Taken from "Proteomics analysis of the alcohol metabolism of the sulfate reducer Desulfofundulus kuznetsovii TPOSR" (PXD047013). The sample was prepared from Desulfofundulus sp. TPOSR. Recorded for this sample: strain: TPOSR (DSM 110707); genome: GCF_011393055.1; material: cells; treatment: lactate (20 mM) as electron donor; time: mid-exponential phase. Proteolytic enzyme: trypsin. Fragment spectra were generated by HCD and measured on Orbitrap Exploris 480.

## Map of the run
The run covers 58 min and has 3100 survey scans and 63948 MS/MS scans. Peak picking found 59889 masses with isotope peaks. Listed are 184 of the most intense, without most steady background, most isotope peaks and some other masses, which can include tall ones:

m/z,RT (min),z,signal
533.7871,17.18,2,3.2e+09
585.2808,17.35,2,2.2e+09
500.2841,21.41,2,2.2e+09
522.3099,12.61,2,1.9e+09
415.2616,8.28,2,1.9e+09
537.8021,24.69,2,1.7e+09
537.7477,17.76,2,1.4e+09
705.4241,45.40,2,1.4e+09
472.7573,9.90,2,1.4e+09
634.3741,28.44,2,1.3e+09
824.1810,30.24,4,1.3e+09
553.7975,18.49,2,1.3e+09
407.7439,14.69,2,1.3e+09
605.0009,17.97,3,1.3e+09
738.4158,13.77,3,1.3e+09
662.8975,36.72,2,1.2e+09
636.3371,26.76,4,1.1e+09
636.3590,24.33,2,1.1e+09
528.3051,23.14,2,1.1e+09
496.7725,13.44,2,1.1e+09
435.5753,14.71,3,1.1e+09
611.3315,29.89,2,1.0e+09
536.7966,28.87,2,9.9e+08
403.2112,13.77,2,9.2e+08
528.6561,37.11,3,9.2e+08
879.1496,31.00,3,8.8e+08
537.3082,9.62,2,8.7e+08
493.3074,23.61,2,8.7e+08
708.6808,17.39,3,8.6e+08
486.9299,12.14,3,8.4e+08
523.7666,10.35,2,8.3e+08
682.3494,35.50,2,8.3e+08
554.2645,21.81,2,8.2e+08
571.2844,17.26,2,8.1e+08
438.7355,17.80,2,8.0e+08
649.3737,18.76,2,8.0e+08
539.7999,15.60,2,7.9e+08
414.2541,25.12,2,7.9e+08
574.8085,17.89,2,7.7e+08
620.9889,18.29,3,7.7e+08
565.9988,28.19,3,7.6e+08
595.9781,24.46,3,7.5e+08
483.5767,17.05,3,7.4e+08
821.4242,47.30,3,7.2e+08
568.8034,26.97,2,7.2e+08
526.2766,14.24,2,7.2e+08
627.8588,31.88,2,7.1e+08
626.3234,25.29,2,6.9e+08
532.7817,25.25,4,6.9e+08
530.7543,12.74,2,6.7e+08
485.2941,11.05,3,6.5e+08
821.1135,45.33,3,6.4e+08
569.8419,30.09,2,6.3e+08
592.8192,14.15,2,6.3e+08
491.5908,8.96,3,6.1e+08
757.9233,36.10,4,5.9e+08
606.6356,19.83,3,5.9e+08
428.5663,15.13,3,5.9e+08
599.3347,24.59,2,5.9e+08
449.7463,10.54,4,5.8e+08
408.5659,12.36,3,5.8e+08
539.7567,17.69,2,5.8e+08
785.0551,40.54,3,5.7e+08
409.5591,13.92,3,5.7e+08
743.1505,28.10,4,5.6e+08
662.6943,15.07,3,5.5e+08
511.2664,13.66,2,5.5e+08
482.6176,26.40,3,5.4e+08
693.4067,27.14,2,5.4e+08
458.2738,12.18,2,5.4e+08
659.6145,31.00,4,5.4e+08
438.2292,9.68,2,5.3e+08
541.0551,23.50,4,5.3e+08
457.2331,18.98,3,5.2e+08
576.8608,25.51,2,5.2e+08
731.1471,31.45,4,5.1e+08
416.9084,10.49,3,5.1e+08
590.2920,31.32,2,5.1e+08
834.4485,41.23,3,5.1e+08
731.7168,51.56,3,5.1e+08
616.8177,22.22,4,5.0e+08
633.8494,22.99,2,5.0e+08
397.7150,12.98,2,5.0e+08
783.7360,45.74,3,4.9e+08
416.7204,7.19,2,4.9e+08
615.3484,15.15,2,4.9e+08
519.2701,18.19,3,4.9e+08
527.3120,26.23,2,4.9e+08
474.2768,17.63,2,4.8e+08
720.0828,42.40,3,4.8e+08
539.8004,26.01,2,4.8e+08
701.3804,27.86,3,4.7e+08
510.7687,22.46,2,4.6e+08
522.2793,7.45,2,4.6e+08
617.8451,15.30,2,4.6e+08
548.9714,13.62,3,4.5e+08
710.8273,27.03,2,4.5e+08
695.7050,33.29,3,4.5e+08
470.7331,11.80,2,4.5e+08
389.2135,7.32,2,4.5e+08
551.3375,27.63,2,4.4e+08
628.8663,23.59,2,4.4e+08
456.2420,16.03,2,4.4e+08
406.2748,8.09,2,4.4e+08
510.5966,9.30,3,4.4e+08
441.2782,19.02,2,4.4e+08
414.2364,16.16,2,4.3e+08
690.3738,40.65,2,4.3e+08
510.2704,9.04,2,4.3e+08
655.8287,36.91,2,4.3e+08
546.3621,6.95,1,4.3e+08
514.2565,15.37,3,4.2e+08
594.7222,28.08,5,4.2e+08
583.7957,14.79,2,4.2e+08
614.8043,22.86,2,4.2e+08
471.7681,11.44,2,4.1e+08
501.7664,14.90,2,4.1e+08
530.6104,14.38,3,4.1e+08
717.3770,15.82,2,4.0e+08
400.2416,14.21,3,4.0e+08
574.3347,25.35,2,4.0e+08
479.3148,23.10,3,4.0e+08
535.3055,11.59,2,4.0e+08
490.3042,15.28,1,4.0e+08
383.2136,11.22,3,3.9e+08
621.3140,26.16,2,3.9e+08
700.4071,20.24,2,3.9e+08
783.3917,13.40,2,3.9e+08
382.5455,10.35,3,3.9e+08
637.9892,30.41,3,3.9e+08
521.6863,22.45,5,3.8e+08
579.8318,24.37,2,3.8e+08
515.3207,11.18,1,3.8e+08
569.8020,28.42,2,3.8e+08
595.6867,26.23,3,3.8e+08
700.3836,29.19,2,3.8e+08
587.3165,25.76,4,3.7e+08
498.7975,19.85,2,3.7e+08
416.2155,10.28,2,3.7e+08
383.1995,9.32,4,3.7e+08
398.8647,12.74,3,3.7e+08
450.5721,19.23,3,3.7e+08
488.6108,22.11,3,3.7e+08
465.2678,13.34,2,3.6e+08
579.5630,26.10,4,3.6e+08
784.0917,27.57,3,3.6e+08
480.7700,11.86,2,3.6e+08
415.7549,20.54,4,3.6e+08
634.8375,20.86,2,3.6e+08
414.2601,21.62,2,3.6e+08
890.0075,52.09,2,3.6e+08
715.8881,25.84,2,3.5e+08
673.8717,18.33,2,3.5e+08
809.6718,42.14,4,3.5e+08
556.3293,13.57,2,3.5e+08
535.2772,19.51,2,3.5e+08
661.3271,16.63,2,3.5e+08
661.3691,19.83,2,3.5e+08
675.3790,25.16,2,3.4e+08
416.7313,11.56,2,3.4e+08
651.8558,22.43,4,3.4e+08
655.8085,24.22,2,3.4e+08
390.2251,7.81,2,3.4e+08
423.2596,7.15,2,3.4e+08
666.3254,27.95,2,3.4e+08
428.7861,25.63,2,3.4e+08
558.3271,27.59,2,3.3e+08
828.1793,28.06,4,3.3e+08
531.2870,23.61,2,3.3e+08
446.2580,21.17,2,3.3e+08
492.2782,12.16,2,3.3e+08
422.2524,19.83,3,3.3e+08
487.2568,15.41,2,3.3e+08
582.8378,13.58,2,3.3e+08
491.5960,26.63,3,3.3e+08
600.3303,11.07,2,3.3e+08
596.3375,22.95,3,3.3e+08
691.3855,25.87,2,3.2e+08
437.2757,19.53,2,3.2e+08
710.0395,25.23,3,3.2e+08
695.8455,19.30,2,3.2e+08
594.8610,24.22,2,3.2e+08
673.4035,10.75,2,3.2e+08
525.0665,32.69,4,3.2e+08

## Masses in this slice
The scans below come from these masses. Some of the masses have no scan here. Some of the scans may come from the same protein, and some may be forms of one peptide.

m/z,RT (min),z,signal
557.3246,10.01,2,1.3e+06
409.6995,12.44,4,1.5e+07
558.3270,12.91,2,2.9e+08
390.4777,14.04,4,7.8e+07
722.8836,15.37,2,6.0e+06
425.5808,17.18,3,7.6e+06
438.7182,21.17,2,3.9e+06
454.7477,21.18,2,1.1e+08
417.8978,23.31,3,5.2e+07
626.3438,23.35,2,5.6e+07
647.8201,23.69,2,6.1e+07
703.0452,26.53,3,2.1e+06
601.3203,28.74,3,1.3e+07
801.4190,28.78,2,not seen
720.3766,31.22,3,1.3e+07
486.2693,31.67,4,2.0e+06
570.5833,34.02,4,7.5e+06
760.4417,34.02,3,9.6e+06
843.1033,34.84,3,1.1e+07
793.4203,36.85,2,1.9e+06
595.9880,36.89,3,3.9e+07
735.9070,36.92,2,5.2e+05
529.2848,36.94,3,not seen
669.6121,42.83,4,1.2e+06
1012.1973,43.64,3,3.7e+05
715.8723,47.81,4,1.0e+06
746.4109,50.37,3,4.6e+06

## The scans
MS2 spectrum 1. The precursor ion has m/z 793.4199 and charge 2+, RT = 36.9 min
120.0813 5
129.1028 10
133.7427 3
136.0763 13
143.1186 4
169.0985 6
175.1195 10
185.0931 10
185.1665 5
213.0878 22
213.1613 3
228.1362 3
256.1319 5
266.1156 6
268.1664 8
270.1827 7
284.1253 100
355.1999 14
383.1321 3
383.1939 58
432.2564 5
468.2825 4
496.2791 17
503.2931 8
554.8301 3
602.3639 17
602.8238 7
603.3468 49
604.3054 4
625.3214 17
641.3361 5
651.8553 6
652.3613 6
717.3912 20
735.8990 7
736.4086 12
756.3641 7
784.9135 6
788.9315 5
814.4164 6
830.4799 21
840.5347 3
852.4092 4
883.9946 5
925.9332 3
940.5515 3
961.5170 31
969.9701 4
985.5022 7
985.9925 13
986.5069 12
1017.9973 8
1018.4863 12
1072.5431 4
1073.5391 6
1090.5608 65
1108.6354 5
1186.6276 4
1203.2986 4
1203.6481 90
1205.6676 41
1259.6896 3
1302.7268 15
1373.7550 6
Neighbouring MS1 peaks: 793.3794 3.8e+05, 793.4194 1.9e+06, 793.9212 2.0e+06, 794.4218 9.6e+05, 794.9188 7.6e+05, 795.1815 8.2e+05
Match: DPAVLEMIDVAKER (confidence 0.99)
From: Carbon monoxide dehydrogenase (SAMN02745219_00985, A0A1M6DNM0, Desulfofundulus thermosubterraneus)
What each peak is:
169.0985	int(PA)
175.1195	y1
185.0931	a2
185.1665	int(VL-CO)
213.0878	b2
213.1613	int(VL)
256.1319	a3
266.1156	b3-H2O
268.1664	int(PAV)
284.1253	b3
355.1999	a4
383.1939	b4
432.2564	y3
468.2825	a5
496.2791	b5
503.2931	y4
602.3639	y5
625.3214	b6
641.3361	int(PAVLEM)
651.8553	y11 2+
652.3613	y11 2+ 13C
717.3912	y6
735.8990	y13 2+
756.3641	b7
784.9135	p-NH3 2+
830.4799	y7
961.5170	y8
1072.5431	y9-H2O
1073.5391	y9-NH3
1090.5608	y9
1186.6276	y10-NH3
1203.6481	y10
1302.7268	y11
1373.7550	y12

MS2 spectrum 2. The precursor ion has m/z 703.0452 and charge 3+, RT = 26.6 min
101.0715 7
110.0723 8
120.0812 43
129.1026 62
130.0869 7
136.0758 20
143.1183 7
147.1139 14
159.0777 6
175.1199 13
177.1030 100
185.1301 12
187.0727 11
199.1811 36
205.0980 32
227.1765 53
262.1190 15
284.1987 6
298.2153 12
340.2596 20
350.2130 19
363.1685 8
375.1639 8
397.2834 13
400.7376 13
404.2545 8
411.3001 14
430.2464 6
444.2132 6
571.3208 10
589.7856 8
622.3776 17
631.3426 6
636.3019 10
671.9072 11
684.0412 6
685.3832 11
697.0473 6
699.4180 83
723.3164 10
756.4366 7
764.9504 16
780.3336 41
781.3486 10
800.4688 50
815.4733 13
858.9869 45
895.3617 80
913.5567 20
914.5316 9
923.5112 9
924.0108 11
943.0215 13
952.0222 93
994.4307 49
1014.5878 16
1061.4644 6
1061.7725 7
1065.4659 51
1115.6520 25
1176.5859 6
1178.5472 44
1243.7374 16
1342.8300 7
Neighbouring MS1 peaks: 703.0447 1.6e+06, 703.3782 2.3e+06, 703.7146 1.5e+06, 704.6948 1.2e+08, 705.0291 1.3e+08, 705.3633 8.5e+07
Match: GFGESTWVKTTITPGRLEK (confidence 0.99)
From: Carbon monoxide dehydrogenase (SAMN02745219_00985, A0A1M6DNM0, Desulfofundulus thermosubterraneus)
What each peak is:
120.0812	Imm-F
129.1026	y1-H2O
130.0869	y1-NH3
147.1139	y1
159.0777	int(GE-CO)
177.1030	a2
187.0727	int(GE)
205.0980	b2
262.1190	b3
350.2130	y6 2+
400.7376	y7 2+
622.3776	y11 2+
671.9072	y12 2+
684.0412	y18 3+
697.0473	p-H2O 3+
699.4180	y6
756.4366	y13-NH3 2+
764.9504	y13 2+
800.4688	y7
815.4733	y14 2+
858.9869	y15 2+
913.5567	y8
923.5112	y16 2+
924.0108	y16 2+ 13C
943.0215	y17-H2O 2+
952.0222	y17 2+
1014.5878	y9
1115.6520	y10
1176.5859	b11-H2O
1243.7374	y11
1342.8300	y12

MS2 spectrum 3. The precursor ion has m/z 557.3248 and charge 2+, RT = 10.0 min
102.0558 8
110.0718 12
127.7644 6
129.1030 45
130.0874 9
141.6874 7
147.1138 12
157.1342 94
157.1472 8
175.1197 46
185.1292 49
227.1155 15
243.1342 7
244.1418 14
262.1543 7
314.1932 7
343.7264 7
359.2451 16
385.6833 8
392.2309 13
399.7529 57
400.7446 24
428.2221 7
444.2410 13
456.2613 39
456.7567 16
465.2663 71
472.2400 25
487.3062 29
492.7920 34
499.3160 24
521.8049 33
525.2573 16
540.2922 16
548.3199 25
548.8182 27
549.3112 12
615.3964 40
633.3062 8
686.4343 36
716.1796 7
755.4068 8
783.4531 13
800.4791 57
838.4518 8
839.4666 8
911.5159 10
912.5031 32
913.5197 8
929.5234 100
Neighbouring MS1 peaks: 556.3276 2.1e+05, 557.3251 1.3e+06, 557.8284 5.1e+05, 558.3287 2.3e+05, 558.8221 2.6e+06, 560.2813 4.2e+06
Match: AIENAKQAIR (confidence 0.99)
From: Carbon monoxide dehydrogenase (SAMN02745219_00985, A0A1M6DNM0, Desulfofundulus thermosubterraneus)
What each peak is:
102.0558	Imm-E
157.1342	a2
175.1197	y1
185.1292	b2
243.1342	int(IE)
343.7264	y6 2+
359.2451	y3
392.2309	y7-NH3 2+
400.7446	y7 2+
428.2221	b4
456.2613	y8-H2O 2+
456.7567	y8-NH3 2+
465.2663	y8 2+
487.3062	y4
521.8049	y9 2+
548.3199	p-H2O 2+
548.8182	p-NH3 2+
615.3964	y5
686.4343	y6
755.4068	b7
783.4531	y7-NH3
800.4791	y7
911.5159	y8-H2O
912.5031	y8-NH3
929.5234	y8

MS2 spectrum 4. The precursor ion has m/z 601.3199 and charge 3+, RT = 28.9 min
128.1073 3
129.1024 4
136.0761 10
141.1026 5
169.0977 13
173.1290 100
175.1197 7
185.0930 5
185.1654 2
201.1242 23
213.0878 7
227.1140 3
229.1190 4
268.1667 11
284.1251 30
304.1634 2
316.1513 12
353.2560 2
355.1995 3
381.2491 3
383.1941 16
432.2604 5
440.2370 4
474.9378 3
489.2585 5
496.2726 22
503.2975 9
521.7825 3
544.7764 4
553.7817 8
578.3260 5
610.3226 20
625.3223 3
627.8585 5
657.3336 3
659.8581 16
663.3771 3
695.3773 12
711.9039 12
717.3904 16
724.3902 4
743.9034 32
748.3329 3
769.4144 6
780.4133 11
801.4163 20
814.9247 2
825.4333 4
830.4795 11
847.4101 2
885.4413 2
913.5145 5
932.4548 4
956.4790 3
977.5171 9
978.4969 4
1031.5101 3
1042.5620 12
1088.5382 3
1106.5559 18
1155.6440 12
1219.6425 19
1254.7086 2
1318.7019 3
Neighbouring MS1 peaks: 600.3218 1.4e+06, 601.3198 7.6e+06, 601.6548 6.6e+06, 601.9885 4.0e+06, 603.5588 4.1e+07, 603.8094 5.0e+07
Compared with scan 1, this peptide measures about 216.11 Da heavier. Shared peaks include scan 1's y1, y3, y4, y6 and y7.
Match: SIDPAVLEM[+15.9949]IDVAKER (confidence 0.99)
From: Carbon monoxide dehydrogenase (SAMN02745219_00985, A0A1M6DNM0, Desulfofundulus thermosubterraneus)
What each peak is:
141.1026	int(PA-CO)
169.0977	int(PA)
173.1290	a2
175.1197	y1
185.0930	int(DP-CO)
201.1242	b2
213.0878	int(DP)
229.1190	int(ID)
268.1667	int(PAV)
284.1251	int(DPA)
304.1634	y2
316.1513	b3
381.2491	int(PAVL)
383.1941	int(DPAV)
432.2604	y3
489.2585	y8 2+
496.2726	y13 3+
503.2975	y4
521.7825	y9-CH4SO 2+
544.7764	y9-H2O 2+
553.7817	y9 2+
578.3260	y10-CH4SO 2+
610.3226	y10 2+
627.8585	y11-CH4SO 2+
657.3336	int(PAVLEM[+15.9949])
659.8581	y11 2+
663.3771	y12-CH4SO 2+
695.3773	y12 2+
711.9039	y13-CH4SO 2+
717.3904	y6
743.9034	y13 2+
769.4144	y14-CH4SO 2+
801.4163	y14 2+
825.4333	b8
830.4795	y7
913.5145	y8-CH4SO
977.5171	y8
1042.5620	y9-CH4SO
1088.5382	y9-H2O
1106.5559	y9
1155.6440	y10-CH4SO
1219.6425	y10
1254.7086	y11-CH4SO
1318.7019	y11

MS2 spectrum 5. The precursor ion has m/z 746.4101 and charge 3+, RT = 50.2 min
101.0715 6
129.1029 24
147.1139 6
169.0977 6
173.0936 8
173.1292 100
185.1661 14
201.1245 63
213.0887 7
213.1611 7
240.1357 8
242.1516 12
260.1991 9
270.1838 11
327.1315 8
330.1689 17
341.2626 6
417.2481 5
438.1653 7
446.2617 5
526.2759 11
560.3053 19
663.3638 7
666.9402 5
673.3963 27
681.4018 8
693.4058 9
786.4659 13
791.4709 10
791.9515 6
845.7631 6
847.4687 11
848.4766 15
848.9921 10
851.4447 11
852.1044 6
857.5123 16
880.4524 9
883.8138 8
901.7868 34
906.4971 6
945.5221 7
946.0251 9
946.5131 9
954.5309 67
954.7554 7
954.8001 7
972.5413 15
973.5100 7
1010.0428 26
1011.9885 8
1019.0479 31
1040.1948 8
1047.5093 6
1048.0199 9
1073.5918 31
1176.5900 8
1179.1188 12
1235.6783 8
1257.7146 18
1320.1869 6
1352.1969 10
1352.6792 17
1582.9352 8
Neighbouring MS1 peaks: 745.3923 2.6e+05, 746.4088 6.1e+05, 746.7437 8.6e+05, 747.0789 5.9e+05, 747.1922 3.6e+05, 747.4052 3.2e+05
Match: TVEPDNPVKALTDAILNGELK (confidence 0.99)
From: Carbon monoxide dehydrogenase (SAMN02745219_00985, A0A1M6DNM0, Desulfofundulus thermosubterraneus)
What each peak is:
129.1029	y1-H2O
147.1139	y1
173.1292	a2
201.1245	b2
213.0887	int(PD)
260.1991	y2
327.1315	int(PDN)
330.1689	b3
446.2617	y4
526.2759	b10 2+
560.3053	y5
673.3963	y6
693.4058	y13 2+
786.4659	y7
791.4709	y15 2+
848.4766	y16 2+
857.5123	y8
945.5221	y18-H2O 2+
946.0251	y18-NH3 2+
954.5309	y18 2+
972.5413	y9
1010.0428	y19-H2O 2+
1019.0479	y19 2+
1073.5918	y10
1257.7146	y12

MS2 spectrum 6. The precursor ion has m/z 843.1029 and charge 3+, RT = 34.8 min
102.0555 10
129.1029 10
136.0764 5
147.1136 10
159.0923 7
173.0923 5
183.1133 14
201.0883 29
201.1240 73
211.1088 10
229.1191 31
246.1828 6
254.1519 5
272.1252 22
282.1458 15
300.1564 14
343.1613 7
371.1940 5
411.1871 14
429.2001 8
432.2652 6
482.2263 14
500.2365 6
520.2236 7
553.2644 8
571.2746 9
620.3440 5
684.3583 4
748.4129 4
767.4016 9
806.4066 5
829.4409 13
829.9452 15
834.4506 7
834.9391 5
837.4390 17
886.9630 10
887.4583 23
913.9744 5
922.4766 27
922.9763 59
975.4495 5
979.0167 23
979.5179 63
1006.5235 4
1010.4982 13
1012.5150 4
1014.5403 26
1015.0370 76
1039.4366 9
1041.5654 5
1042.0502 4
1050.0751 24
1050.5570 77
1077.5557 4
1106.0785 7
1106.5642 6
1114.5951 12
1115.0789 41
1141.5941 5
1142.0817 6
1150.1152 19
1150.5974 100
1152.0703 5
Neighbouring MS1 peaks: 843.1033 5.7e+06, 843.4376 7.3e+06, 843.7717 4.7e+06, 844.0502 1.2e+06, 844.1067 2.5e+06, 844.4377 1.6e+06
Match: EVAEAALADYSRLKGFGESTWVK (confidence 0.99)
From: Carbon monoxide dehydrogenase (SAMN02745219_00985, A0A1M6DNM0, Desulfofundulus thermosubterraneus)
What each peak is:
102.0555	a1
129.1029	y1-H2O
136.0764	Imm-Y
147.1136	y1
159.0923	Imm-W
201.1240	a2
211.1088	b2-H2O
229.1191	b2
246.1828	y2
272.1252	int(AEA)
282.1458	b3-H2O
300.1564	b3
343.1613	int(AEAA)
371.1940	int(VAEA)
411.1871	b4-H2O
429.2001	b4
432.2652	y3
482.2263	b5-H2O
500.2365	b5
553.2644	b6-H2O
571.2746	b6
620.3440	y5
684.3583	b7
806.4066	y7
829.4409	y14 2+
829.9452	y14 2+ 13C
886.9630	y15 2+
922.4766	y16 2+
922.9763	y16 2+ 13C
979.0167	y17 2+
1010.4982	y9
1014.5403	y18 2+

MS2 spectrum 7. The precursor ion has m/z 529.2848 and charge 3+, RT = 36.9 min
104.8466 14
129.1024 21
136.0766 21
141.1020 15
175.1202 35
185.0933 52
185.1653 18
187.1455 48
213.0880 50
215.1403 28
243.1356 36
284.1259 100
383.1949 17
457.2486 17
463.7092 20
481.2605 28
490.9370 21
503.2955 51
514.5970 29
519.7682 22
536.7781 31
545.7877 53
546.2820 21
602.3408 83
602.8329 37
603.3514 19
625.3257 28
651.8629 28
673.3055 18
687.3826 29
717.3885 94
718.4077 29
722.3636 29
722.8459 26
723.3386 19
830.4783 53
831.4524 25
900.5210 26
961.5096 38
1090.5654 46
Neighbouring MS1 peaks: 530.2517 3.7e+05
Same neutral mass as scan 1, in a different charge state and at about the same time. Shared peaks include scan 1's b6, y1, y4, y6, y7, y8, y9 and y11 2+.
Match: DPAVLEMIDVAKER (confidence 0.99)
From: Carbon monoxide dehydrogenase (SAMN02745219_00985, A0A1M6DNM0, Desulfofundulus thermosubterraneus)
What each peak is:
175.1202	y1
185.0933	a2
213.0880	b2
215.1403	int(LE-CO)
243.1356	int(LE)
284.1259	b3
383.1949	b4
481.2605	y8 2+
490.9370	y13 3+
503.2955	y4
536.7781	y9-H2O 2+
545.7877	y9 2+
625.3257	b6
651.8629	y11 2+
687.3826	y12 2+
717.3885	y6
830.4783	y7
961.5096	y8
1090.5654	y9

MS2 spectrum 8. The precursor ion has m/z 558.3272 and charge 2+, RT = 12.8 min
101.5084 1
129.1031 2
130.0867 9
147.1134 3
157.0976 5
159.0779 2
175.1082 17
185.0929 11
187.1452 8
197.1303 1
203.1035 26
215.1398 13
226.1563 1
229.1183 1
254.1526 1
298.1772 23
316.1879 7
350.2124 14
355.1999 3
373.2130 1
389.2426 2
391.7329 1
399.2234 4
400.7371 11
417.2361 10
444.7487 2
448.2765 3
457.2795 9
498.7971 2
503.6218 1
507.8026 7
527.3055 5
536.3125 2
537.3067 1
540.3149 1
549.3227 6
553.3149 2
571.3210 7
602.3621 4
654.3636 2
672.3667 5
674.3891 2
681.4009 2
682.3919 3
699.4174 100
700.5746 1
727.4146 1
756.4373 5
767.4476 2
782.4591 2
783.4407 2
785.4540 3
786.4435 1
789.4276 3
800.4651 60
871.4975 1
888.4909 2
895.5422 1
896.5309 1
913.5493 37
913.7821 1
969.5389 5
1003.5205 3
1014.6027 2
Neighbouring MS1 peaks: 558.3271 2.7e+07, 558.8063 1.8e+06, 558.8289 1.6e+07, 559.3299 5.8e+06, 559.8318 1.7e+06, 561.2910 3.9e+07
Relative to scan 2, the neutral mass is about 991.47 Da lighter. The peaks in common include that scan's y1, y6, y6 2+, y7, y7 2+, y8 and y9.
Match: TTITPGRLEK (confidence 0.99)
From: Carbon monoxide dehydrogenase (SAMN02745219_00985, A0A1M6DNM0, Desulfofundulus thermosubterraneus)
What each peak is:
129.1031	y1-H2O
130.0867	y1-NH3
147.1134	y1
175.1082	a2
185.0929	b2-H2O
187.1452	int(TI-CO)
197.1303	int(TI-H2O)
203.1035	b2
215.1398	int(TI)
298.1772	b3-H2O
316.1879	b3
350.2124	y6 2+
389.2426	y3
391.7329	y7-H2O 2+
399.2234	b4-H2O
400.7371	y7 2+
417.2361	b4
448.2765	y8-H2O 2+
457.2795	y8 2+
498.7971	y9-H2O 2+
507.8026	y9 2+
549.3227	p-H2O 2+
553.3149	int(PGRLE)
602.3621	y5
681.4009	y6-H2O
682.3919	y6-NH3
699.4174	y6
727.4146	b7
782.4591	y7-H2O
783.4407	y7-NH3
800.4651	y7
895.5422	y8-H2O
896.5309	y8-NH3
913.5493	y8
969.5389	b9
1014.6027	y9

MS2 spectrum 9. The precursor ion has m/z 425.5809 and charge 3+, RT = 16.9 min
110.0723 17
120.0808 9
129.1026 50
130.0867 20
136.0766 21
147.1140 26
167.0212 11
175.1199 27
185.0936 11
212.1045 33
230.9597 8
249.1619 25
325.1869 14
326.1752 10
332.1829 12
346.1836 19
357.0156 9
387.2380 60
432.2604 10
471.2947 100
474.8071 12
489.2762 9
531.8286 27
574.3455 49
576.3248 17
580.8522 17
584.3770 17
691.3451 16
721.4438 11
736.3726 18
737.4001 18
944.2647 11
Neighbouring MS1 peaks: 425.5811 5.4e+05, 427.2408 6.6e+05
Match: DPNKVHIPNIK (confidence 0.99)
From: Carbon monoxide dehydrogenase (SAMN02745219_00985, A0A1M6DNM0, Desulfofundulus thermosubterraneus)
What each peak is:
110.0723	Imm-H
129.1026	y1-H2O
130.0867	y1-NH3
147.1140	y1
185.0936	a2
325.1869	int(IPN)
346.1836	b6 2+
387.2380	y10 3+
471.2947	y4
474.8071	y8 2+
531.8286	y9 2+
584.3770	y5
691.3451	b6
721.4438	y6

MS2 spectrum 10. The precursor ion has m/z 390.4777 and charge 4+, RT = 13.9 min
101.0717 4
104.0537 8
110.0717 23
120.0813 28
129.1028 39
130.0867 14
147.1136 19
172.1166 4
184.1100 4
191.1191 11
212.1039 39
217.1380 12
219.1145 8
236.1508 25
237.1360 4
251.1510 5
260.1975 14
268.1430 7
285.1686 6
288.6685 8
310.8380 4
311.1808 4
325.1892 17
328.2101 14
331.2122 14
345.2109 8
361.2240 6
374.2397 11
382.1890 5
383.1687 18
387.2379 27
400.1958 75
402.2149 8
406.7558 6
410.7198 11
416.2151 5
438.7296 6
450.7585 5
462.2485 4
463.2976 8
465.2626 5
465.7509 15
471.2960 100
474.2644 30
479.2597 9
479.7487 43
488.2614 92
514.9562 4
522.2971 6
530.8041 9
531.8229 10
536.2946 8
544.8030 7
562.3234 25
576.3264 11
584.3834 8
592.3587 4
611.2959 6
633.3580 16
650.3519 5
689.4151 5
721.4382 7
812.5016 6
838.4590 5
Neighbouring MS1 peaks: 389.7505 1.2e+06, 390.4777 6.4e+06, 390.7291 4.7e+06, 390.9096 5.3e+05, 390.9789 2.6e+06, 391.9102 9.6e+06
Against scan 9, the neutral mass is about 284.16 Da heavier. Shared peaks include scan 9's y1, y4, y5, y6, y9 2+ and y10 3+. Moved by the same mass, divided by the ion's charge: scan 9's b6 2+ to 488.2614 (b8 2+ here).
Match: QRDPNKVHIPNIK (confidence 0.99)
From: Carbon monoxide dehydrogenase (SAMN02745219_00985, A0A1M6DNM0, Desulfofundulus thermosubterraneus)
What each peak is:
101.0717	a1
110.0717	Imm-H
129.1028	y1-H2O
130.0867	y1-NH3
147.1136	y1
184.1100	int(PN-CO)
212.1039	int(PN)
236.1508	y4 2+
237.1360	int(VH)
251.1510	int(HI)
260.1975	y2
268.1430	b2-NH3
285.1686	b2
325.1892	int(IPN)
361.2240	y6 2+
374.2397	y3
382.1890	b3-H2O
383.1687	b3-NH3
387.2379	y10 3+
400.1958	b3
462.2485	int(HIPN)
471.2960	y4
479.2597	b8-H2O 2+
479.7487	b8-NH3 2+
488.2614	b8 2+
531.8229	y9 2+
536.2946	b9-NH3 2+
544.8030	b9 2+
576.3264	int(PNKVH)
584.3834	y5
611.2959	b5
650.3519	b11 2+
689.4151	int(PNKVHI)
721.4382	y6
838.4590	b7

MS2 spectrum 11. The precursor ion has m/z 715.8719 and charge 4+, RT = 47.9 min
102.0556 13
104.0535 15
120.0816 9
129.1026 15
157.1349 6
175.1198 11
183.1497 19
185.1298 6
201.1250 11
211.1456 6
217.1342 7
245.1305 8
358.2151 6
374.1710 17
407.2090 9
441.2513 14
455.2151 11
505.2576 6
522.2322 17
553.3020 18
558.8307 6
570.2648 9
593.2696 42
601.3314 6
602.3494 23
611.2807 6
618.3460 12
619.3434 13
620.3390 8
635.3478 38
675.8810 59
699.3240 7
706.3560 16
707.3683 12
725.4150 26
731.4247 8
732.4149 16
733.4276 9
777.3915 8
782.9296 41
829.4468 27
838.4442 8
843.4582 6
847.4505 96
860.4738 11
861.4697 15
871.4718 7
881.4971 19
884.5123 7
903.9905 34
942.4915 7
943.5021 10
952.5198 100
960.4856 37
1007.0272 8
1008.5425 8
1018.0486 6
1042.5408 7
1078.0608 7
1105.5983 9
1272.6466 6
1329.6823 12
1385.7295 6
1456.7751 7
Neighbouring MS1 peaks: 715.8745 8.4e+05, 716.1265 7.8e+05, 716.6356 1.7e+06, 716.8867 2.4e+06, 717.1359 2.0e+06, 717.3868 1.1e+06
Match: IGIETEGKDDITLAKEVAEAALADYS[-18.0106]R (confidence 0.35); alternatively IGIETEGKDDITLAKEVAEAALAD[-18.0106]YSR (confidence 0.05)
The doubt is over which residue is modified.
From: Carbon monoxide dehydrogenase (SAMN02745219_00985, A0A1M6DNM0, Desulfofundulus thermosubterraneus), if the peptide is right
What each peak is, assuming the first:
102.0556	Imm-E
175.1198	y1
407.2090	y3
522.2322	y4
593.2696	y5
706.3560	y6
777.3915	y7
942.4915	b18 2+
1007.0272	b19 2+
1042.5408	b20 2+
1078.0608	b21 2+
1272.6466	b12
1385.7295	b13
1456.7751	b14

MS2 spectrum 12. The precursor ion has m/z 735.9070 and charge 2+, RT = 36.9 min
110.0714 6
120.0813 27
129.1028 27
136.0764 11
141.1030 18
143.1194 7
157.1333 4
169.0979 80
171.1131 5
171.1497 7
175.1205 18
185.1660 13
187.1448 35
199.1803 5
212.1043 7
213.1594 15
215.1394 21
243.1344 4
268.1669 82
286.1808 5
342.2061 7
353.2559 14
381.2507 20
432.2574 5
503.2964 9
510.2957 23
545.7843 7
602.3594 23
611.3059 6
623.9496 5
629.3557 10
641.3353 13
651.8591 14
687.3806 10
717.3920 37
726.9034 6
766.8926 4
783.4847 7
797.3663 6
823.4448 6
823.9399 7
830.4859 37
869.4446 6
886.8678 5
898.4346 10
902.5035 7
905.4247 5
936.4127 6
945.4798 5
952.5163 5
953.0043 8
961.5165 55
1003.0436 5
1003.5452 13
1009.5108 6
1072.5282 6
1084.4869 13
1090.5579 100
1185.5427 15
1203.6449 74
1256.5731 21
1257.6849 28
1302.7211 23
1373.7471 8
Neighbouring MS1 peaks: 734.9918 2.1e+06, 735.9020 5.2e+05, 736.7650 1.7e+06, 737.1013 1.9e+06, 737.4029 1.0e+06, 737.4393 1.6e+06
Compared with scan 1, the neutral mass is about 115.03 Da lighter. Shared peaks include scan 1's y6, y7, y8, y9, y10, y11, y11 2+ and y12. Moved by the same mass: scan 1's b3 to 169.0979 (b2 here), b4 to 268.1669 (b3 here), b5 to 381.2507 (b4 here), b6 to 510.2957 (b5 here), b7 to 641.3353 (b6 here).
Match: PAVLEMIDVAKER (confidence 0.99)
From: Carbon monoxide dehydrogenase (SAMN02745219_00985, A0A1M6DNM0, Desulfofundulus thermosubterraneus)
What each peak is:
141.1030	a2
143.1194	int(AV-CO)
169.0979	b2
171.1131	int(AV)
175.1205	y1
185.1660	int(VL-CO)
213.1594	int(VL)
215.1394	int(LE-CO)
243.1344	int(LE)
268.1669	b3
342.2061	int(VLE)
353.2559	a4
381.2507	b4
432.2574	y3
503.2964	y4
510.2957	b5
545.7843	y9 2+
602.3594	y5
641.3353	b6
651.8591	y11 2+
687.3806	y12 2+
717.3920	y6
726.9034	p-H2O 2+
830.4859	y7
869.4446	b8
961.5165	y8
1090.5579	y9
1203.6449	y10
1302.7211	y11
1373.7471	y12

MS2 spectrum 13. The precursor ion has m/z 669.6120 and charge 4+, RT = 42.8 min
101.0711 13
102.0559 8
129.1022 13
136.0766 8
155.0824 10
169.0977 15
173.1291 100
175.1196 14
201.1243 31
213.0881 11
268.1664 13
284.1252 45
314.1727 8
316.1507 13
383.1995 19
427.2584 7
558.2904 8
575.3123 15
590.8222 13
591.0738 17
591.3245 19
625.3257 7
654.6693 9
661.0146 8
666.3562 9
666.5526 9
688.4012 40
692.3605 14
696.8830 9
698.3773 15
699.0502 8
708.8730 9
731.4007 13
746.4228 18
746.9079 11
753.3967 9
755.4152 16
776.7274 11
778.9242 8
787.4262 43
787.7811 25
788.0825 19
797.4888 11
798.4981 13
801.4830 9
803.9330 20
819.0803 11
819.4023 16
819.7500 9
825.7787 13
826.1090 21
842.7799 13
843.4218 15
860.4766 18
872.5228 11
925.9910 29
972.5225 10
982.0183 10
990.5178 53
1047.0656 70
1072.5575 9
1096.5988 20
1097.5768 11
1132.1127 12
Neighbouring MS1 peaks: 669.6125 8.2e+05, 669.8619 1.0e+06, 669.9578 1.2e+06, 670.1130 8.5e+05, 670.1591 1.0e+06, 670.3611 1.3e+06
Relative to scan 4, this peptide measures about 873.48 Da heavier. Recurring here: that scan's b2, b3 and y1. Moved by the same mass, divided by the ion's charge: that scan's y8 2+ to 925.9910 (y16 2+ here), y9 2+ to 990.5178 (y17 2+ here), y10 2+ to 1047.0656 (y18 2+ here), y11 2+ to 1096.5988 (y19 2+ here), y12 2+ to 1132.1127 (y20 2+ here).
Match: SIDPAVLEMIDVAKERGVITTFDR (confidence 0.99)
From: Carbon monoxide dehydrogenase (SAMN02745219_00985, A0A1M6DNM0, Desulfofundulus thermosubterraneus)
What each peak is:
102.0559	Imm-E
169.0977	int(PA)
173.1291	a2
175.1196	y1
201.1243	b2
213.0881	int(DP)
268.1664	int(PAV)
284.1252	int(DPA)
316.1507	b3
590.8222	y21 4+
591.0738	y21 4+ 13C
591.3245	y21 4+ 13C2
696.8830	y12 2+
698.3773	y18 3+
731.4007	y19 3+
746.4228	y13 2+
787.4262	y21 3+
803.9330	y14 2+
825.7787	y22 3+
826.1090	y22 3+ 13C
860.4766	y15 2+
925.9910	y16 2+
982.0183	y17-NH3 2+
990.5178	y17 2+
1047.0656	y18 2+
1096.5988	y19 2+
1132.1127	y20 2+

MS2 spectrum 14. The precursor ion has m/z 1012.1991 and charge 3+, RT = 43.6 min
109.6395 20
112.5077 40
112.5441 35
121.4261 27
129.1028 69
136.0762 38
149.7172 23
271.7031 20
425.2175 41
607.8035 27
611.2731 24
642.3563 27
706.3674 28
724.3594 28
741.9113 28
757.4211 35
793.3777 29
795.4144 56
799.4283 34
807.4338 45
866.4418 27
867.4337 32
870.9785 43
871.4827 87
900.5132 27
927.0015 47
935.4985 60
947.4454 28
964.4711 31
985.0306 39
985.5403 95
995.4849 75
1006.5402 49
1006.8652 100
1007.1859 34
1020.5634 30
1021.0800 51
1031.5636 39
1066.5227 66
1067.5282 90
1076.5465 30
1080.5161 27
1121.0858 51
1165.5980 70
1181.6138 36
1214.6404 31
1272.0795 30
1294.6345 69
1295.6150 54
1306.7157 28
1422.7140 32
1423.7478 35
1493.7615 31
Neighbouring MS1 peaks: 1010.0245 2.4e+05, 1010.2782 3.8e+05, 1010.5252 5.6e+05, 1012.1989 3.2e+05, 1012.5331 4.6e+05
Match: RIGIETEGKDDITLAKEVAEAALADYSR (confidence 0.90)
From: Carbon monoxide dehydrogenase (SAMN02745219_00985, A0A1M6DNM0, Desulfofundulus thermosubterraneus)
What each peak is:
136.0762	Imm-Y
425.2175	y3
607.8035	b11 2+
611.2731	y5
706.3674	b13-NH3 2+
724.3594	y6
795.4144	y7
799.4283	b7
866.4418	y8
870.9785	b16 2+
871.4827	b16 2+ 13C
927.0015	b17-NH3 2+
935.4985	b17 2+
985.0306	b18 2+
995.4849	y9
1020.5634	b19 2+
1066.5227	y10
1076.5465	b20-NH3 2+
1165.5980	y11
1294.6345	y12
1422.7140	y13
1493.7615	y14

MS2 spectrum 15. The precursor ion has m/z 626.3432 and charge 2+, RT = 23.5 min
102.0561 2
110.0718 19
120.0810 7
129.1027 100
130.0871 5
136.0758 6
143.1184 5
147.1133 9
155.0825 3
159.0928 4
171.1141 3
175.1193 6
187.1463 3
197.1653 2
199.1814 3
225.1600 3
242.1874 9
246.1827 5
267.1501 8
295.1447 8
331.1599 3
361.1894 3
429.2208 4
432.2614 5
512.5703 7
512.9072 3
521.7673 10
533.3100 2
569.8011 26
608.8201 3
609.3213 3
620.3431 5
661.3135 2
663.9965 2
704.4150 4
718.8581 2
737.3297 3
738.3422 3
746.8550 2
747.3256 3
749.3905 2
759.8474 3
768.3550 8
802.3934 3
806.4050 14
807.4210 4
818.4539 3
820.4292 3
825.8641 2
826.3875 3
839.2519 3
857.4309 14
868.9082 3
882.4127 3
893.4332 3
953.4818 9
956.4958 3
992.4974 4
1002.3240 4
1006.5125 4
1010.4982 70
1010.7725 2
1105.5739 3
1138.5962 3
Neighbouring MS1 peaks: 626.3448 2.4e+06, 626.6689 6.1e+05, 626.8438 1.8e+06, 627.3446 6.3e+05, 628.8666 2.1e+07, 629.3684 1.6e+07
Compared with scan 6, this peptide measures about 1275.62 Da lighter. Recurring here: that scan's y1, y2, y3, y5, y7 and y9.
Match: LKGFGESTWVK (confidence 0.99)
From: Carbon monoxide dehydrogenase (SAMN02745219_00985, A0A1M6DNM0, Desulfofundulus thermosubterraneus)
What each peak is:
102.0561	Imm-E
120.0810	Imm-F
129.1027	y1-H2O
130.0871	y1-NH3
147.1133	y1
159.0928	Imm-W
225.1600	b2-NH3
242.1874	b2
246.1827	y2
432.2614	y3
533.3100	y4
569.8011	y10 2+
620.3431	y5
749.3905	y6
806.4050	y7
820.4292	b8
953.4818	y8
992.4974	y9-H2O
1006.5125	b9
1010.4982	y9
1105.5739	b10
1138.5962	y10

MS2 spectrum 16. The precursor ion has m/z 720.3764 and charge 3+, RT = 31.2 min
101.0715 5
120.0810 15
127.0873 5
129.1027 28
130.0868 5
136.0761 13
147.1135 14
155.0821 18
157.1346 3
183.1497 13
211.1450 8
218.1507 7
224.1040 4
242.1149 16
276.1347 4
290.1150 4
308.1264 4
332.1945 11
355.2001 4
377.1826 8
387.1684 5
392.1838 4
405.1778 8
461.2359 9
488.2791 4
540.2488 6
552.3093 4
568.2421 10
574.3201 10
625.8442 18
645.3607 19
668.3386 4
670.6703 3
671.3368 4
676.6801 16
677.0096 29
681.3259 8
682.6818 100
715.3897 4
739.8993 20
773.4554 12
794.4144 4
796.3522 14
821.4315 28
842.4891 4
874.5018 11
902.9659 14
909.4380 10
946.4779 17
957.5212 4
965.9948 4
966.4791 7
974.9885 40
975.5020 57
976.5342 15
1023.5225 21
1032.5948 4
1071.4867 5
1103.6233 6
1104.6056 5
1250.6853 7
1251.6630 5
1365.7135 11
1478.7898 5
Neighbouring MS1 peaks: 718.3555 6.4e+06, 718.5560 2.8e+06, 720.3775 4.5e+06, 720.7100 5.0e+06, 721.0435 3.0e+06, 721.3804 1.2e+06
Match: IPGSYYLDFQTTKAIENAK (confidence 0.99)
From: Carbon monoxide dehydrogenase (SAMN02745219_00985, A0A1M6DNM0, Desulfofundulus thermosubterraneus)
What each peak is:
101.0715	Imm-Q
120.0810	Imm-F
127.0873	int(PG-CO)
129.1027	y1-H2O
130.0868	y1-NH3
136.0761	Imm-Y
147.1135	y1
155.0821	int(PG)
183.1497	a2
211.1450	b2
218.1507	y2
224.1040	int(PGS-H2O)
242.1149	int(PGS)
276.1347	int(FQ)
290.1150	int(GSY-H2O)
308.1264	int(GSY)
332.1945	y3
355.2001	b4
377.1826	int(FQT)
392.1838	int(YLD)
405.1778	int(PGSY)
461.2359	y4
488.2791	y9 2+
552.3093	y10 2+
568.2421	int(PGSYY)
574.3201	y5
625.8442	y11 2+
645.3607	y6
681.3259	b6
682.6818	y18 3+
739.8993	y13 2+
773.4554	y7
794.4144	b7
821.4315	y14 2+
874.5018	y8
902.9659	y15 2+
909.4380	b8
946.4779	y16 2+
965.9948	y17-H2O 2+
966.4791	y17-NH3 2+
974.9885	y17 2+
1023.5225	y18 2+
1103.6233	y10
1250.6853	y11
1365.7135	y12
1478.7898	y13

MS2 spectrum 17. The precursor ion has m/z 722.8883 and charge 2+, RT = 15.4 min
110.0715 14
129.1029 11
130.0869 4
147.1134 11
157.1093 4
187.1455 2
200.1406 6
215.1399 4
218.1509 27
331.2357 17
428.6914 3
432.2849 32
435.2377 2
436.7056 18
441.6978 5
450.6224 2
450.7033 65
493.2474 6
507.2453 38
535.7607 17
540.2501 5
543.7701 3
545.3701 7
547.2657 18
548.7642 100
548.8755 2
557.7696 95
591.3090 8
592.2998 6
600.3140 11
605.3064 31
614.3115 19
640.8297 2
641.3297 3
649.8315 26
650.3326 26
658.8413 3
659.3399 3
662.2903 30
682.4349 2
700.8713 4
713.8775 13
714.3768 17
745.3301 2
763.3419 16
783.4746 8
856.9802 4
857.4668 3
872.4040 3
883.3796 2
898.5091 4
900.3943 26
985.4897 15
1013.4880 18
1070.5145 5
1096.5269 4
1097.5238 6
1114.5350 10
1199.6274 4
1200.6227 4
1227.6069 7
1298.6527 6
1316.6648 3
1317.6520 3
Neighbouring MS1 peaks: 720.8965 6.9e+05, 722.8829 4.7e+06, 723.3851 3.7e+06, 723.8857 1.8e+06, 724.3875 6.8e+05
Match: RFQDDTHITIAK (confidence 0.90)
From: Carbon monoxide dehydrogenase (SAMN02745219_00985, A0A1M6DNM0, Desulfofundulus thermosubterraneus)
What each peak is:
110.0715	Imm-H
129.1029	y1-H2O
130.0869	y1-NH3
147.1134	y1
187.1455	int(IT-CO)
200.1406	y2-H2O
215.1399	int(IT)
218.1509	y2
331.2357	y3
432.2849	y4
441.6978	b7-H2O 2+
450.7033	b7 2+
507.2453	b8 2+
545.3701	y5
547.2657	b4
548.7642	b9-H2O 2+
557.7696	b9 2+
605.3064	b10-H2O 2+
614.3115	b10 2+
640.8297	b11-H2O 2+
641.3297	b11-H2O 2+ 13C
649.8315	b11 2+
650.3326	b11 2+ 13C
662.2903	b5
682.4349	y6
713.8775	p-H2O 2+
714.3768	p-NH3 2+
745.3301	b6-H2O
763.3419	b6
783.4746	y7
872.4040	a7
883.3796	b7-NH3
898.5091	y8
900.3943	b7
985.4897	a8
1013.4880	b8
1096.5269	b9-H2O
1097.5238	b9-H2O 13C
1114.5350	b9
1199.6274	a10
1200.6227	a10 13C
1227.6069	b10
1298.6527	b11

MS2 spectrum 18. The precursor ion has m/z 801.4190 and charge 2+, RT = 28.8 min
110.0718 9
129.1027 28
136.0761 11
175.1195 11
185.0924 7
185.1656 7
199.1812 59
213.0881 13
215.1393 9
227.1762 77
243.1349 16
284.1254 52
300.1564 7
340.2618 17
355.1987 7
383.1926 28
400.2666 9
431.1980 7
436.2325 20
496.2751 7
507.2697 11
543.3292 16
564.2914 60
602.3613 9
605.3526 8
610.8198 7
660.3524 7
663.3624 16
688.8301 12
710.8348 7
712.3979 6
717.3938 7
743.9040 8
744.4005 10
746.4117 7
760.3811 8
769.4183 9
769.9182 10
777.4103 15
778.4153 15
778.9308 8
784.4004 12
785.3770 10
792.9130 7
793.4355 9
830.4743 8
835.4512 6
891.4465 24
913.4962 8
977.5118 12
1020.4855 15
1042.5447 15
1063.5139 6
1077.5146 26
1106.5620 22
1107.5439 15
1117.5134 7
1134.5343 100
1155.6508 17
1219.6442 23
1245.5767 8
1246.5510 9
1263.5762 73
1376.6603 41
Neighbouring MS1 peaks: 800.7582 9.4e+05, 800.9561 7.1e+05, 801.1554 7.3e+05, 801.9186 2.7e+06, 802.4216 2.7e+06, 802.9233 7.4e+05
Compared with scan 7, this peptide measures about 15.99 Da heavier. Shared peaks include that scan's b2, b3, b4, y1, y6 and y7. Shifted by that mass: scan 7's y8 to 977.5118, y9 to 1106.5620.
Match: DPAVLEM[+15.9949]IDVAKER (confidence 0.99)
From: Carbon monoxide dehydrogenase (SAMN02745219_00985, A0A1M6DNM0, Desulfofundulus thermosubterraneus)
What each peak is:
175.1195	y1
185.0924	a2
213.0881	b2
284.1254	b3
355.1987	a4
383.1926	b4
496.2751	b5
602.3613	y5
717.3938	y6
743.9040	y13 2+
744.4005	y13 2+ 13C
769.4183	p-CH4SO 2+
769.9182	p-CH4SO 2+ 13C
792.9130	p-NH3 2+
830.4743	y7
977.5118	y8
1106.5620	y9
1219.6442	y10

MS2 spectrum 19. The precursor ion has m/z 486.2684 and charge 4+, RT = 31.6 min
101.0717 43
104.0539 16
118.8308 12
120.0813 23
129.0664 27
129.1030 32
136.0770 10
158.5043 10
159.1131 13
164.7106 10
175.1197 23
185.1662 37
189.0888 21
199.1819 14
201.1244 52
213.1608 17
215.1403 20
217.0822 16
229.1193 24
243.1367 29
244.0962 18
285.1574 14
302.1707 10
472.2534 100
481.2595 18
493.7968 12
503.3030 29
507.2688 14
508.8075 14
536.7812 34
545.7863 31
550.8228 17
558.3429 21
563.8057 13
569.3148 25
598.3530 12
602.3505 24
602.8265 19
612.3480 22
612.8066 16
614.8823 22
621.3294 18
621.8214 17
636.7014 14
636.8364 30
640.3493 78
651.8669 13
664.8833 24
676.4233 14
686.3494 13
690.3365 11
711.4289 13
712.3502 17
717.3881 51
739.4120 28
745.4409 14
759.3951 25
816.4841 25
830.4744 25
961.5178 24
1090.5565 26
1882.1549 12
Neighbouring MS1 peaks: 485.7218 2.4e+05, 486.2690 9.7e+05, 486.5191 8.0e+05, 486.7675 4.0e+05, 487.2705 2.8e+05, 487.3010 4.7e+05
Against scan 7, the neutral mass is about 356.21 Da heavier. The peaks in common include that scan's y4, y6, y7, y8, y8 2+, y9, y9 2+ and y11 2+. Moved by the same mass: that scan's b3 to 640.3493 (b6 here), b4 to 739.4120 (b7 here).
Match: RSIDPAVLEMIDVAKER (confidence 0.99)
From: Carbon monoxide dehydrogenase (SAMN02745219_00985, A0A1M6DNM0, Desulfofundulus thermosubterraneus)
What each peak is:
104.0539	Imm-M
175.1197	y1
285.1574	b5 2+
472.2534	b4
481.2595	y8 2+
503.3030	y4
536.7812	y9-H2O 2+
545.7863	y9 2+
569.3148	b5
602.3505	y5
612.3480	a6
640.3493	b6
651.8669	y11 2+
717.3881	y6
739.4120	b7
830.4744	y7
961.5178	y8
1090.5565	y9

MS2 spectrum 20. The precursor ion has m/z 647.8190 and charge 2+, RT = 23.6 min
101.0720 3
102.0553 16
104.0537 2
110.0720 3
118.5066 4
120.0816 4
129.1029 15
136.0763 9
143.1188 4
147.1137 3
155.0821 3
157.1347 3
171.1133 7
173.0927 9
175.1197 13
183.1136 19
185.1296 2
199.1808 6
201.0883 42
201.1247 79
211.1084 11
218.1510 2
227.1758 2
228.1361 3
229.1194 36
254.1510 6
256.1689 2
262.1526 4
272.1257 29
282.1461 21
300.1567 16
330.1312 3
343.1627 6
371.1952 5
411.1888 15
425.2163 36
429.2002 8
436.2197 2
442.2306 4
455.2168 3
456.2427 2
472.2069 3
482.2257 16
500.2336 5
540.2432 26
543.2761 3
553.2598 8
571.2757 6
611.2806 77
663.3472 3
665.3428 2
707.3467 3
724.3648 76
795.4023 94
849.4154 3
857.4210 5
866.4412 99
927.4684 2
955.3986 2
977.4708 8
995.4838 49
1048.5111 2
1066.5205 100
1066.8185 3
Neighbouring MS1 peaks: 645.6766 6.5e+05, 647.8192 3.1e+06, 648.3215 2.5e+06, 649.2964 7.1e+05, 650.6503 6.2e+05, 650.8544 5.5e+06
Relative to scan 6, this peptide measures about 1232.66 Da lighter. Shared peaks include scan 6's b2, b3, b4, b5 and b6.
Match: EVAEAALADYSR (confidence 0.99)
From: Carbon monoxide dehydrogenase (SAMN02745219_00985, A0A1M6DNM0, Desulfofundulus thermosubterraneus)
What each peak is:
102.0553	a1
136.0763	Imm-Y
143.1188	int(VA-CO)
157.1347	int(AL-CO)
171.1133	int(VA)
173.0927	int(AE-CO)
175.1197	y1
185.1296	int(AL)
201.0883	int(AE)
201.1247	a2
211.1084	b2-H2O
229.1194	b2
256.1689	int(AAL)
262.1526	y2
272.1257	int(AEA)
282.1461	b3-H2O
300.1567	b3
343.1627	int(AEAA)
371.1952	int(VAEA)
411.1888	b4-H2O
425.2163	y3
429.2002	b4
482.2257	b5-H2O
500.2336	b5
540.2432	y4
543.2761	a6
553.2598	b6-H2O
571.2757	b6
611.2806	y5
724.3648	y6
795.4023	y7
849.4154	y8-NH3
866.4412	y8
977.4708	y9-H2O
995.4838	y9
1048.5111	y10-H2O
1066.5205	y10

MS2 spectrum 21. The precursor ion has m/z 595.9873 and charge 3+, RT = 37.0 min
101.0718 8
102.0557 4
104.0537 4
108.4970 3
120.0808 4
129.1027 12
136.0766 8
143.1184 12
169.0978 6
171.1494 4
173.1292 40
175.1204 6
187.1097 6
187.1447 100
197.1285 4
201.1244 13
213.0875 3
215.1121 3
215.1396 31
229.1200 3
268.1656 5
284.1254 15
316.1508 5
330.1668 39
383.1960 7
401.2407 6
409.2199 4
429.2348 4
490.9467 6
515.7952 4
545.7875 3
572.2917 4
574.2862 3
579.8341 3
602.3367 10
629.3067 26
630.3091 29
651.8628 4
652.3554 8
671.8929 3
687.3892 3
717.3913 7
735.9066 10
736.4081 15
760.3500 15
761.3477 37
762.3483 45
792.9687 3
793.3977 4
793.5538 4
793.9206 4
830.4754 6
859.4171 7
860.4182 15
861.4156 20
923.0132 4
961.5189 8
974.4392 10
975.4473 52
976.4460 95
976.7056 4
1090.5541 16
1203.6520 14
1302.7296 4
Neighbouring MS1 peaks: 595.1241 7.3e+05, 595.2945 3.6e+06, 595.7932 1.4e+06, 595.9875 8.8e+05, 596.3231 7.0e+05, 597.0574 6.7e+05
Relative to scan 4, this peptide measures about 16.00 Da lighter. Shared peaks include that scan's b2, b3, y1, y6 and y7. Moved by the same mass, divided by the ion's charge: scan 4's y8 to 961.5189, y9 to 1090.5541, y9 2+ to 545.7875, y10 to 1203.6520, y10 2+ to 602.3367.
Match: SIDPAVLEMIDVAKER (confidence 0.99)
From: Carbon monoxide dehydrogenase (SAMN02745219_00985, A0A1M6DNM0, Desulfofundulus thermosubterraneus)
What each peak is:
102.0557	Imm-E
104.0537	Imm-M
173.1292	a2
175.1204	y1
201.1244	b2
316.1508	b3
545.7875	y9 2+
602.3367	y10 2+
651.8628	y11 2+
687.3892	y12 2+
717.3913	y6
735.9066	y13 2+
736.4081	y13 2+ 13C
830.4754	y7
961.5189	y8
1090.5541	y9
1203.6520	y10
1302.7296	y11

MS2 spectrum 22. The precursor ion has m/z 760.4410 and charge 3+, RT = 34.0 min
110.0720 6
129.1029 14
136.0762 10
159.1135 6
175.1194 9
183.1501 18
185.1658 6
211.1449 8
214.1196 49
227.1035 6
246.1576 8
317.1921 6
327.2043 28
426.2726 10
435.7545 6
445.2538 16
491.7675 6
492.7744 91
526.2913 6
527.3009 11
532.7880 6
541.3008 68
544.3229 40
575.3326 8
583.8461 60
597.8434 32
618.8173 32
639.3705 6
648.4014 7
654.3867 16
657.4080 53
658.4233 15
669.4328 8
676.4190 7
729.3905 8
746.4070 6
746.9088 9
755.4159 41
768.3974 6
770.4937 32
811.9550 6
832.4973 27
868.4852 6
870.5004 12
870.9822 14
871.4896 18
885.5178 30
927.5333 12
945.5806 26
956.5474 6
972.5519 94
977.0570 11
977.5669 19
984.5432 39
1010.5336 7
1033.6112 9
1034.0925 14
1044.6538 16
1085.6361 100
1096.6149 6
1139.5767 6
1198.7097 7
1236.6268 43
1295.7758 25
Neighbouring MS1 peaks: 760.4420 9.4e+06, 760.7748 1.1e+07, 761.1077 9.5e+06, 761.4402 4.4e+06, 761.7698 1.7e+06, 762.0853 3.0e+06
Match: VNIVLHGHNPILSDIIVQAAR (confidence 0.99)
From: Carbon monoxide dehydrogenase (SAMN02745219_00985, A0A1M6DNM0, Desulfofundulus thermosubterraneus)
What each peak is:
110.0720	Imm-H
175.1194	y1
183.1501	int(PI-CO)
211.1449	int(PI)
214.1196	b2
246.1576	y2
317.1921	y3
327.2043	b3
426.2726	b4
435.7545	b8 2+
445.2538	y4
492.7744	b9 2+
526.2913	int(PILSD)
527.3009	y5-NH3
532.7880	b10-NH3 2+
541.3008	b10 2+
544.3229	y5
597.8434	b11 2+
639.3705	int(PILSDI)
654.3867	b12 2+
657.4080	y6
676.4190	b6
746.4070	b14-H2O 2+
746.9088	b14-NH3 2+
755.4159	b14 2+
770.4937	y7
811.9550	b15 2+
870.5004	b8
870.9822	y16 2+
871.4896	y16 2+ 13C
885.5178	y8
927.5333	y17 2+
956.5474	a9
972.5519	y9
977.0570	y18 2+
977.5669	y18 2+ 13C
984.5432	b9
1033.6112	y19 2+
1085.6361	y10
1295.7758	y12
Probably co-isolated: KLINSLYIVPEELEQHNLK (3+, m/z 760.76): b6 669.4328, b7 832.4973, b8 945.5806, y8 1010.5336, b9 1044.6538, y9 1139.5767, y10 1236.6268

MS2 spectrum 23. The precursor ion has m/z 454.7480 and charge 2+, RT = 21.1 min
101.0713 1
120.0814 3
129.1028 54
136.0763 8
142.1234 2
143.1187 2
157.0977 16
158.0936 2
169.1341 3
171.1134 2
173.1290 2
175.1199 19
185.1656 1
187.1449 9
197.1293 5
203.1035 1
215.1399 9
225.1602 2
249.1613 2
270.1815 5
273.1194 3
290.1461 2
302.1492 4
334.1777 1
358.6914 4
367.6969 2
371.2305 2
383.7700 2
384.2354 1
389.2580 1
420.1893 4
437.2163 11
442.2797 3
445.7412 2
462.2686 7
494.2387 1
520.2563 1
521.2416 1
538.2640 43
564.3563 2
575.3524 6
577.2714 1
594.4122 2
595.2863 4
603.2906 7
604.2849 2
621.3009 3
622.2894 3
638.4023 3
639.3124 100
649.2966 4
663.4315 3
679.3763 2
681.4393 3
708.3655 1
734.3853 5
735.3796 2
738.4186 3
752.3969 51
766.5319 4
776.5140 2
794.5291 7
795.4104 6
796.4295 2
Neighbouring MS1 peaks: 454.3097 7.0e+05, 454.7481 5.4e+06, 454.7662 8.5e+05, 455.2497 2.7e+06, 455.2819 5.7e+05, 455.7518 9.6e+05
Match: GVITTFDR (confidence 0.99)
From: Carbon monoxide dehydrogenase (SAMN02745219_00985, A0A1M6DNM0, Desulfofundulus thermosubterraneus)
What each peak is:
120.0814	Imm-F
129.1028	a2
157.0977	b2
158.0936	y1-NH3
175.1199	y1
187.1449	int(IT-CO)
197.1293	int(IT-H2O)
203.1035	int(TT)
215.1399	int(IT)
270.1815	b3
273.1194	y2-NH3
290.1461	y2
367.6969	y6-H2O 2+
371.2305	b4
420.1893	y3-NH3
437.2163	y3
445.7412	p-H2O 2+
520.2563	y4-H2O
521.2416	y4-NH3
538.2640	y4
621.3009	y5-H2O
622.2894	y5-NH3
639.3124	y5
752.3969	y6

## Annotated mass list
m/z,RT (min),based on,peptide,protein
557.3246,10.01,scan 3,AIENAKQAIR,Carbon monoxide dehydrogenase (A0A1M6DNM0)
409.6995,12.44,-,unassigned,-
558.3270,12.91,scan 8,TTITPGRLEK,Carbon monoxide dehydrogenase (A0A1M6DNM0)
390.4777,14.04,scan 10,QRDPNKVHIPNIK,Carbon monoxide dehydrogenase (A0A1M6DNM0)
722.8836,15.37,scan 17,RFQDDTHITIAK,Carbon monoxide dehydrogenase (A0A1M6DNM0)
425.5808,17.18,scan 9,DPNKVHIPNIK,Carbon monoxide dehydrogenase (A0A1M6DNM0)
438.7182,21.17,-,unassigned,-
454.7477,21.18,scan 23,GVITTFDR,Carbon monoxide dehydrogenase (A0A1M6DNM0)
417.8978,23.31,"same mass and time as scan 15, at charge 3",LKGFGESTWVK,Carbon monoxide dehydrogenase (A0A1M6DNM0)
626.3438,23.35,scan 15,LKGFGESTWVK,Carbon monoxide dehydrogenase (A0A1M6DNM0)
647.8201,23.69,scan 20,EVAEAALADYSR,Carbon monoxide dehydrogenase (A0A1M6DNM0)
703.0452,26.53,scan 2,GFGESTWVKTTITPGRLEK,Carbon monoxide dehydrogenase (A0A1M6DNM0)
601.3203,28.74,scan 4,SIDPAVLEM[+15.9949]IDVAKER,Carbon monoxide dehydrogenase (A0A1M6DNM0)
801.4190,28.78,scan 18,DPAVLEM[+15.9949]IDVAKER,Carbon monoxide dehydrogenase (A0A1M6DNM0)
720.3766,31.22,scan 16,IPGSYYLDFQTTKAIENAK,Carbon monoxide dehydrogenase (A0A1M6DNM0)
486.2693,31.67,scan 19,RSIDPAVLEMIDVAKER,Carbon monoxide dehydrogenase (A0A1M6DNM0)
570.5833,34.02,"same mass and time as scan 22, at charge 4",VNIVLHGHNPILSDIIVQAAR,Carbon monoxide dehydrogenase (A0A1M6DNM0)
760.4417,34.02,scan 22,VNIVLHGHNPILSDIIVQAAR,Carbon monoxide dehydrogenase (A0A1M6DNM0)
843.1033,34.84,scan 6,EVAEAALADYSRLKGFGESTWVK,Carbon monoxide dehydrogenase (A0A1M6DNM0)
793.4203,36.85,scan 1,DPAVLEMIDVAKER,Carbon monoxide dehydrogenase (A0A1M6DNM0)
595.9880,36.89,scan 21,SIDPAVLEMIDVAKER,Carbon monoxide dehydrogenase (A0A1M6DNM0)
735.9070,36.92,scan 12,PAVLEMIDVAKER,Carbon monoxide dehydrogenase (A0A1M6DNM0)
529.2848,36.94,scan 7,DPAVLEMIDVAKER,Carbon monoxide dehydrogenase (A0A1M6DNM0)
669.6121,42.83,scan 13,SIDPAVLEMIDVAKERGVITTFDR,Carbon monoxide dehydrogenase (A0A1M6DNM0)
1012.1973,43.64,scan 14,RIGIETEGKDDITLAKEVAEAALADYSR,Carbon monoxide dehydrogenase (A0A1M6DNM0)
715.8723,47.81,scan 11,IGIETEGKDDITLAKEVAEAALADYS[-18.0106]R (only a guess),"Carbon monoxide dehydrogenase (A0A1M6DNM0), if the peptide is right"
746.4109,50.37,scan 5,TVEPDNPVKALTDAILNGELK,Carbon monoxide dehydrogenase (A0A1M6DNM0)

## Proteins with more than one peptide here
- Scans 1, 2, 3, 4, 5, 6, 7, 8, 9, 10, 12, 13, 14, 15, 16, 17, 18, 19, 20, 21, 22 and 23: 19 peptides of Carbon monoxide dehydrogenase (SAMN02745219_00985, A0A1M6DNM0, Desulfofundulus thermosubterraneus). These scans cover residues 27-51, 149-197, 276-296, 380-402, 410-422, 440-460 and 473-484 of its 671 residues. Scan 11 may belong here too.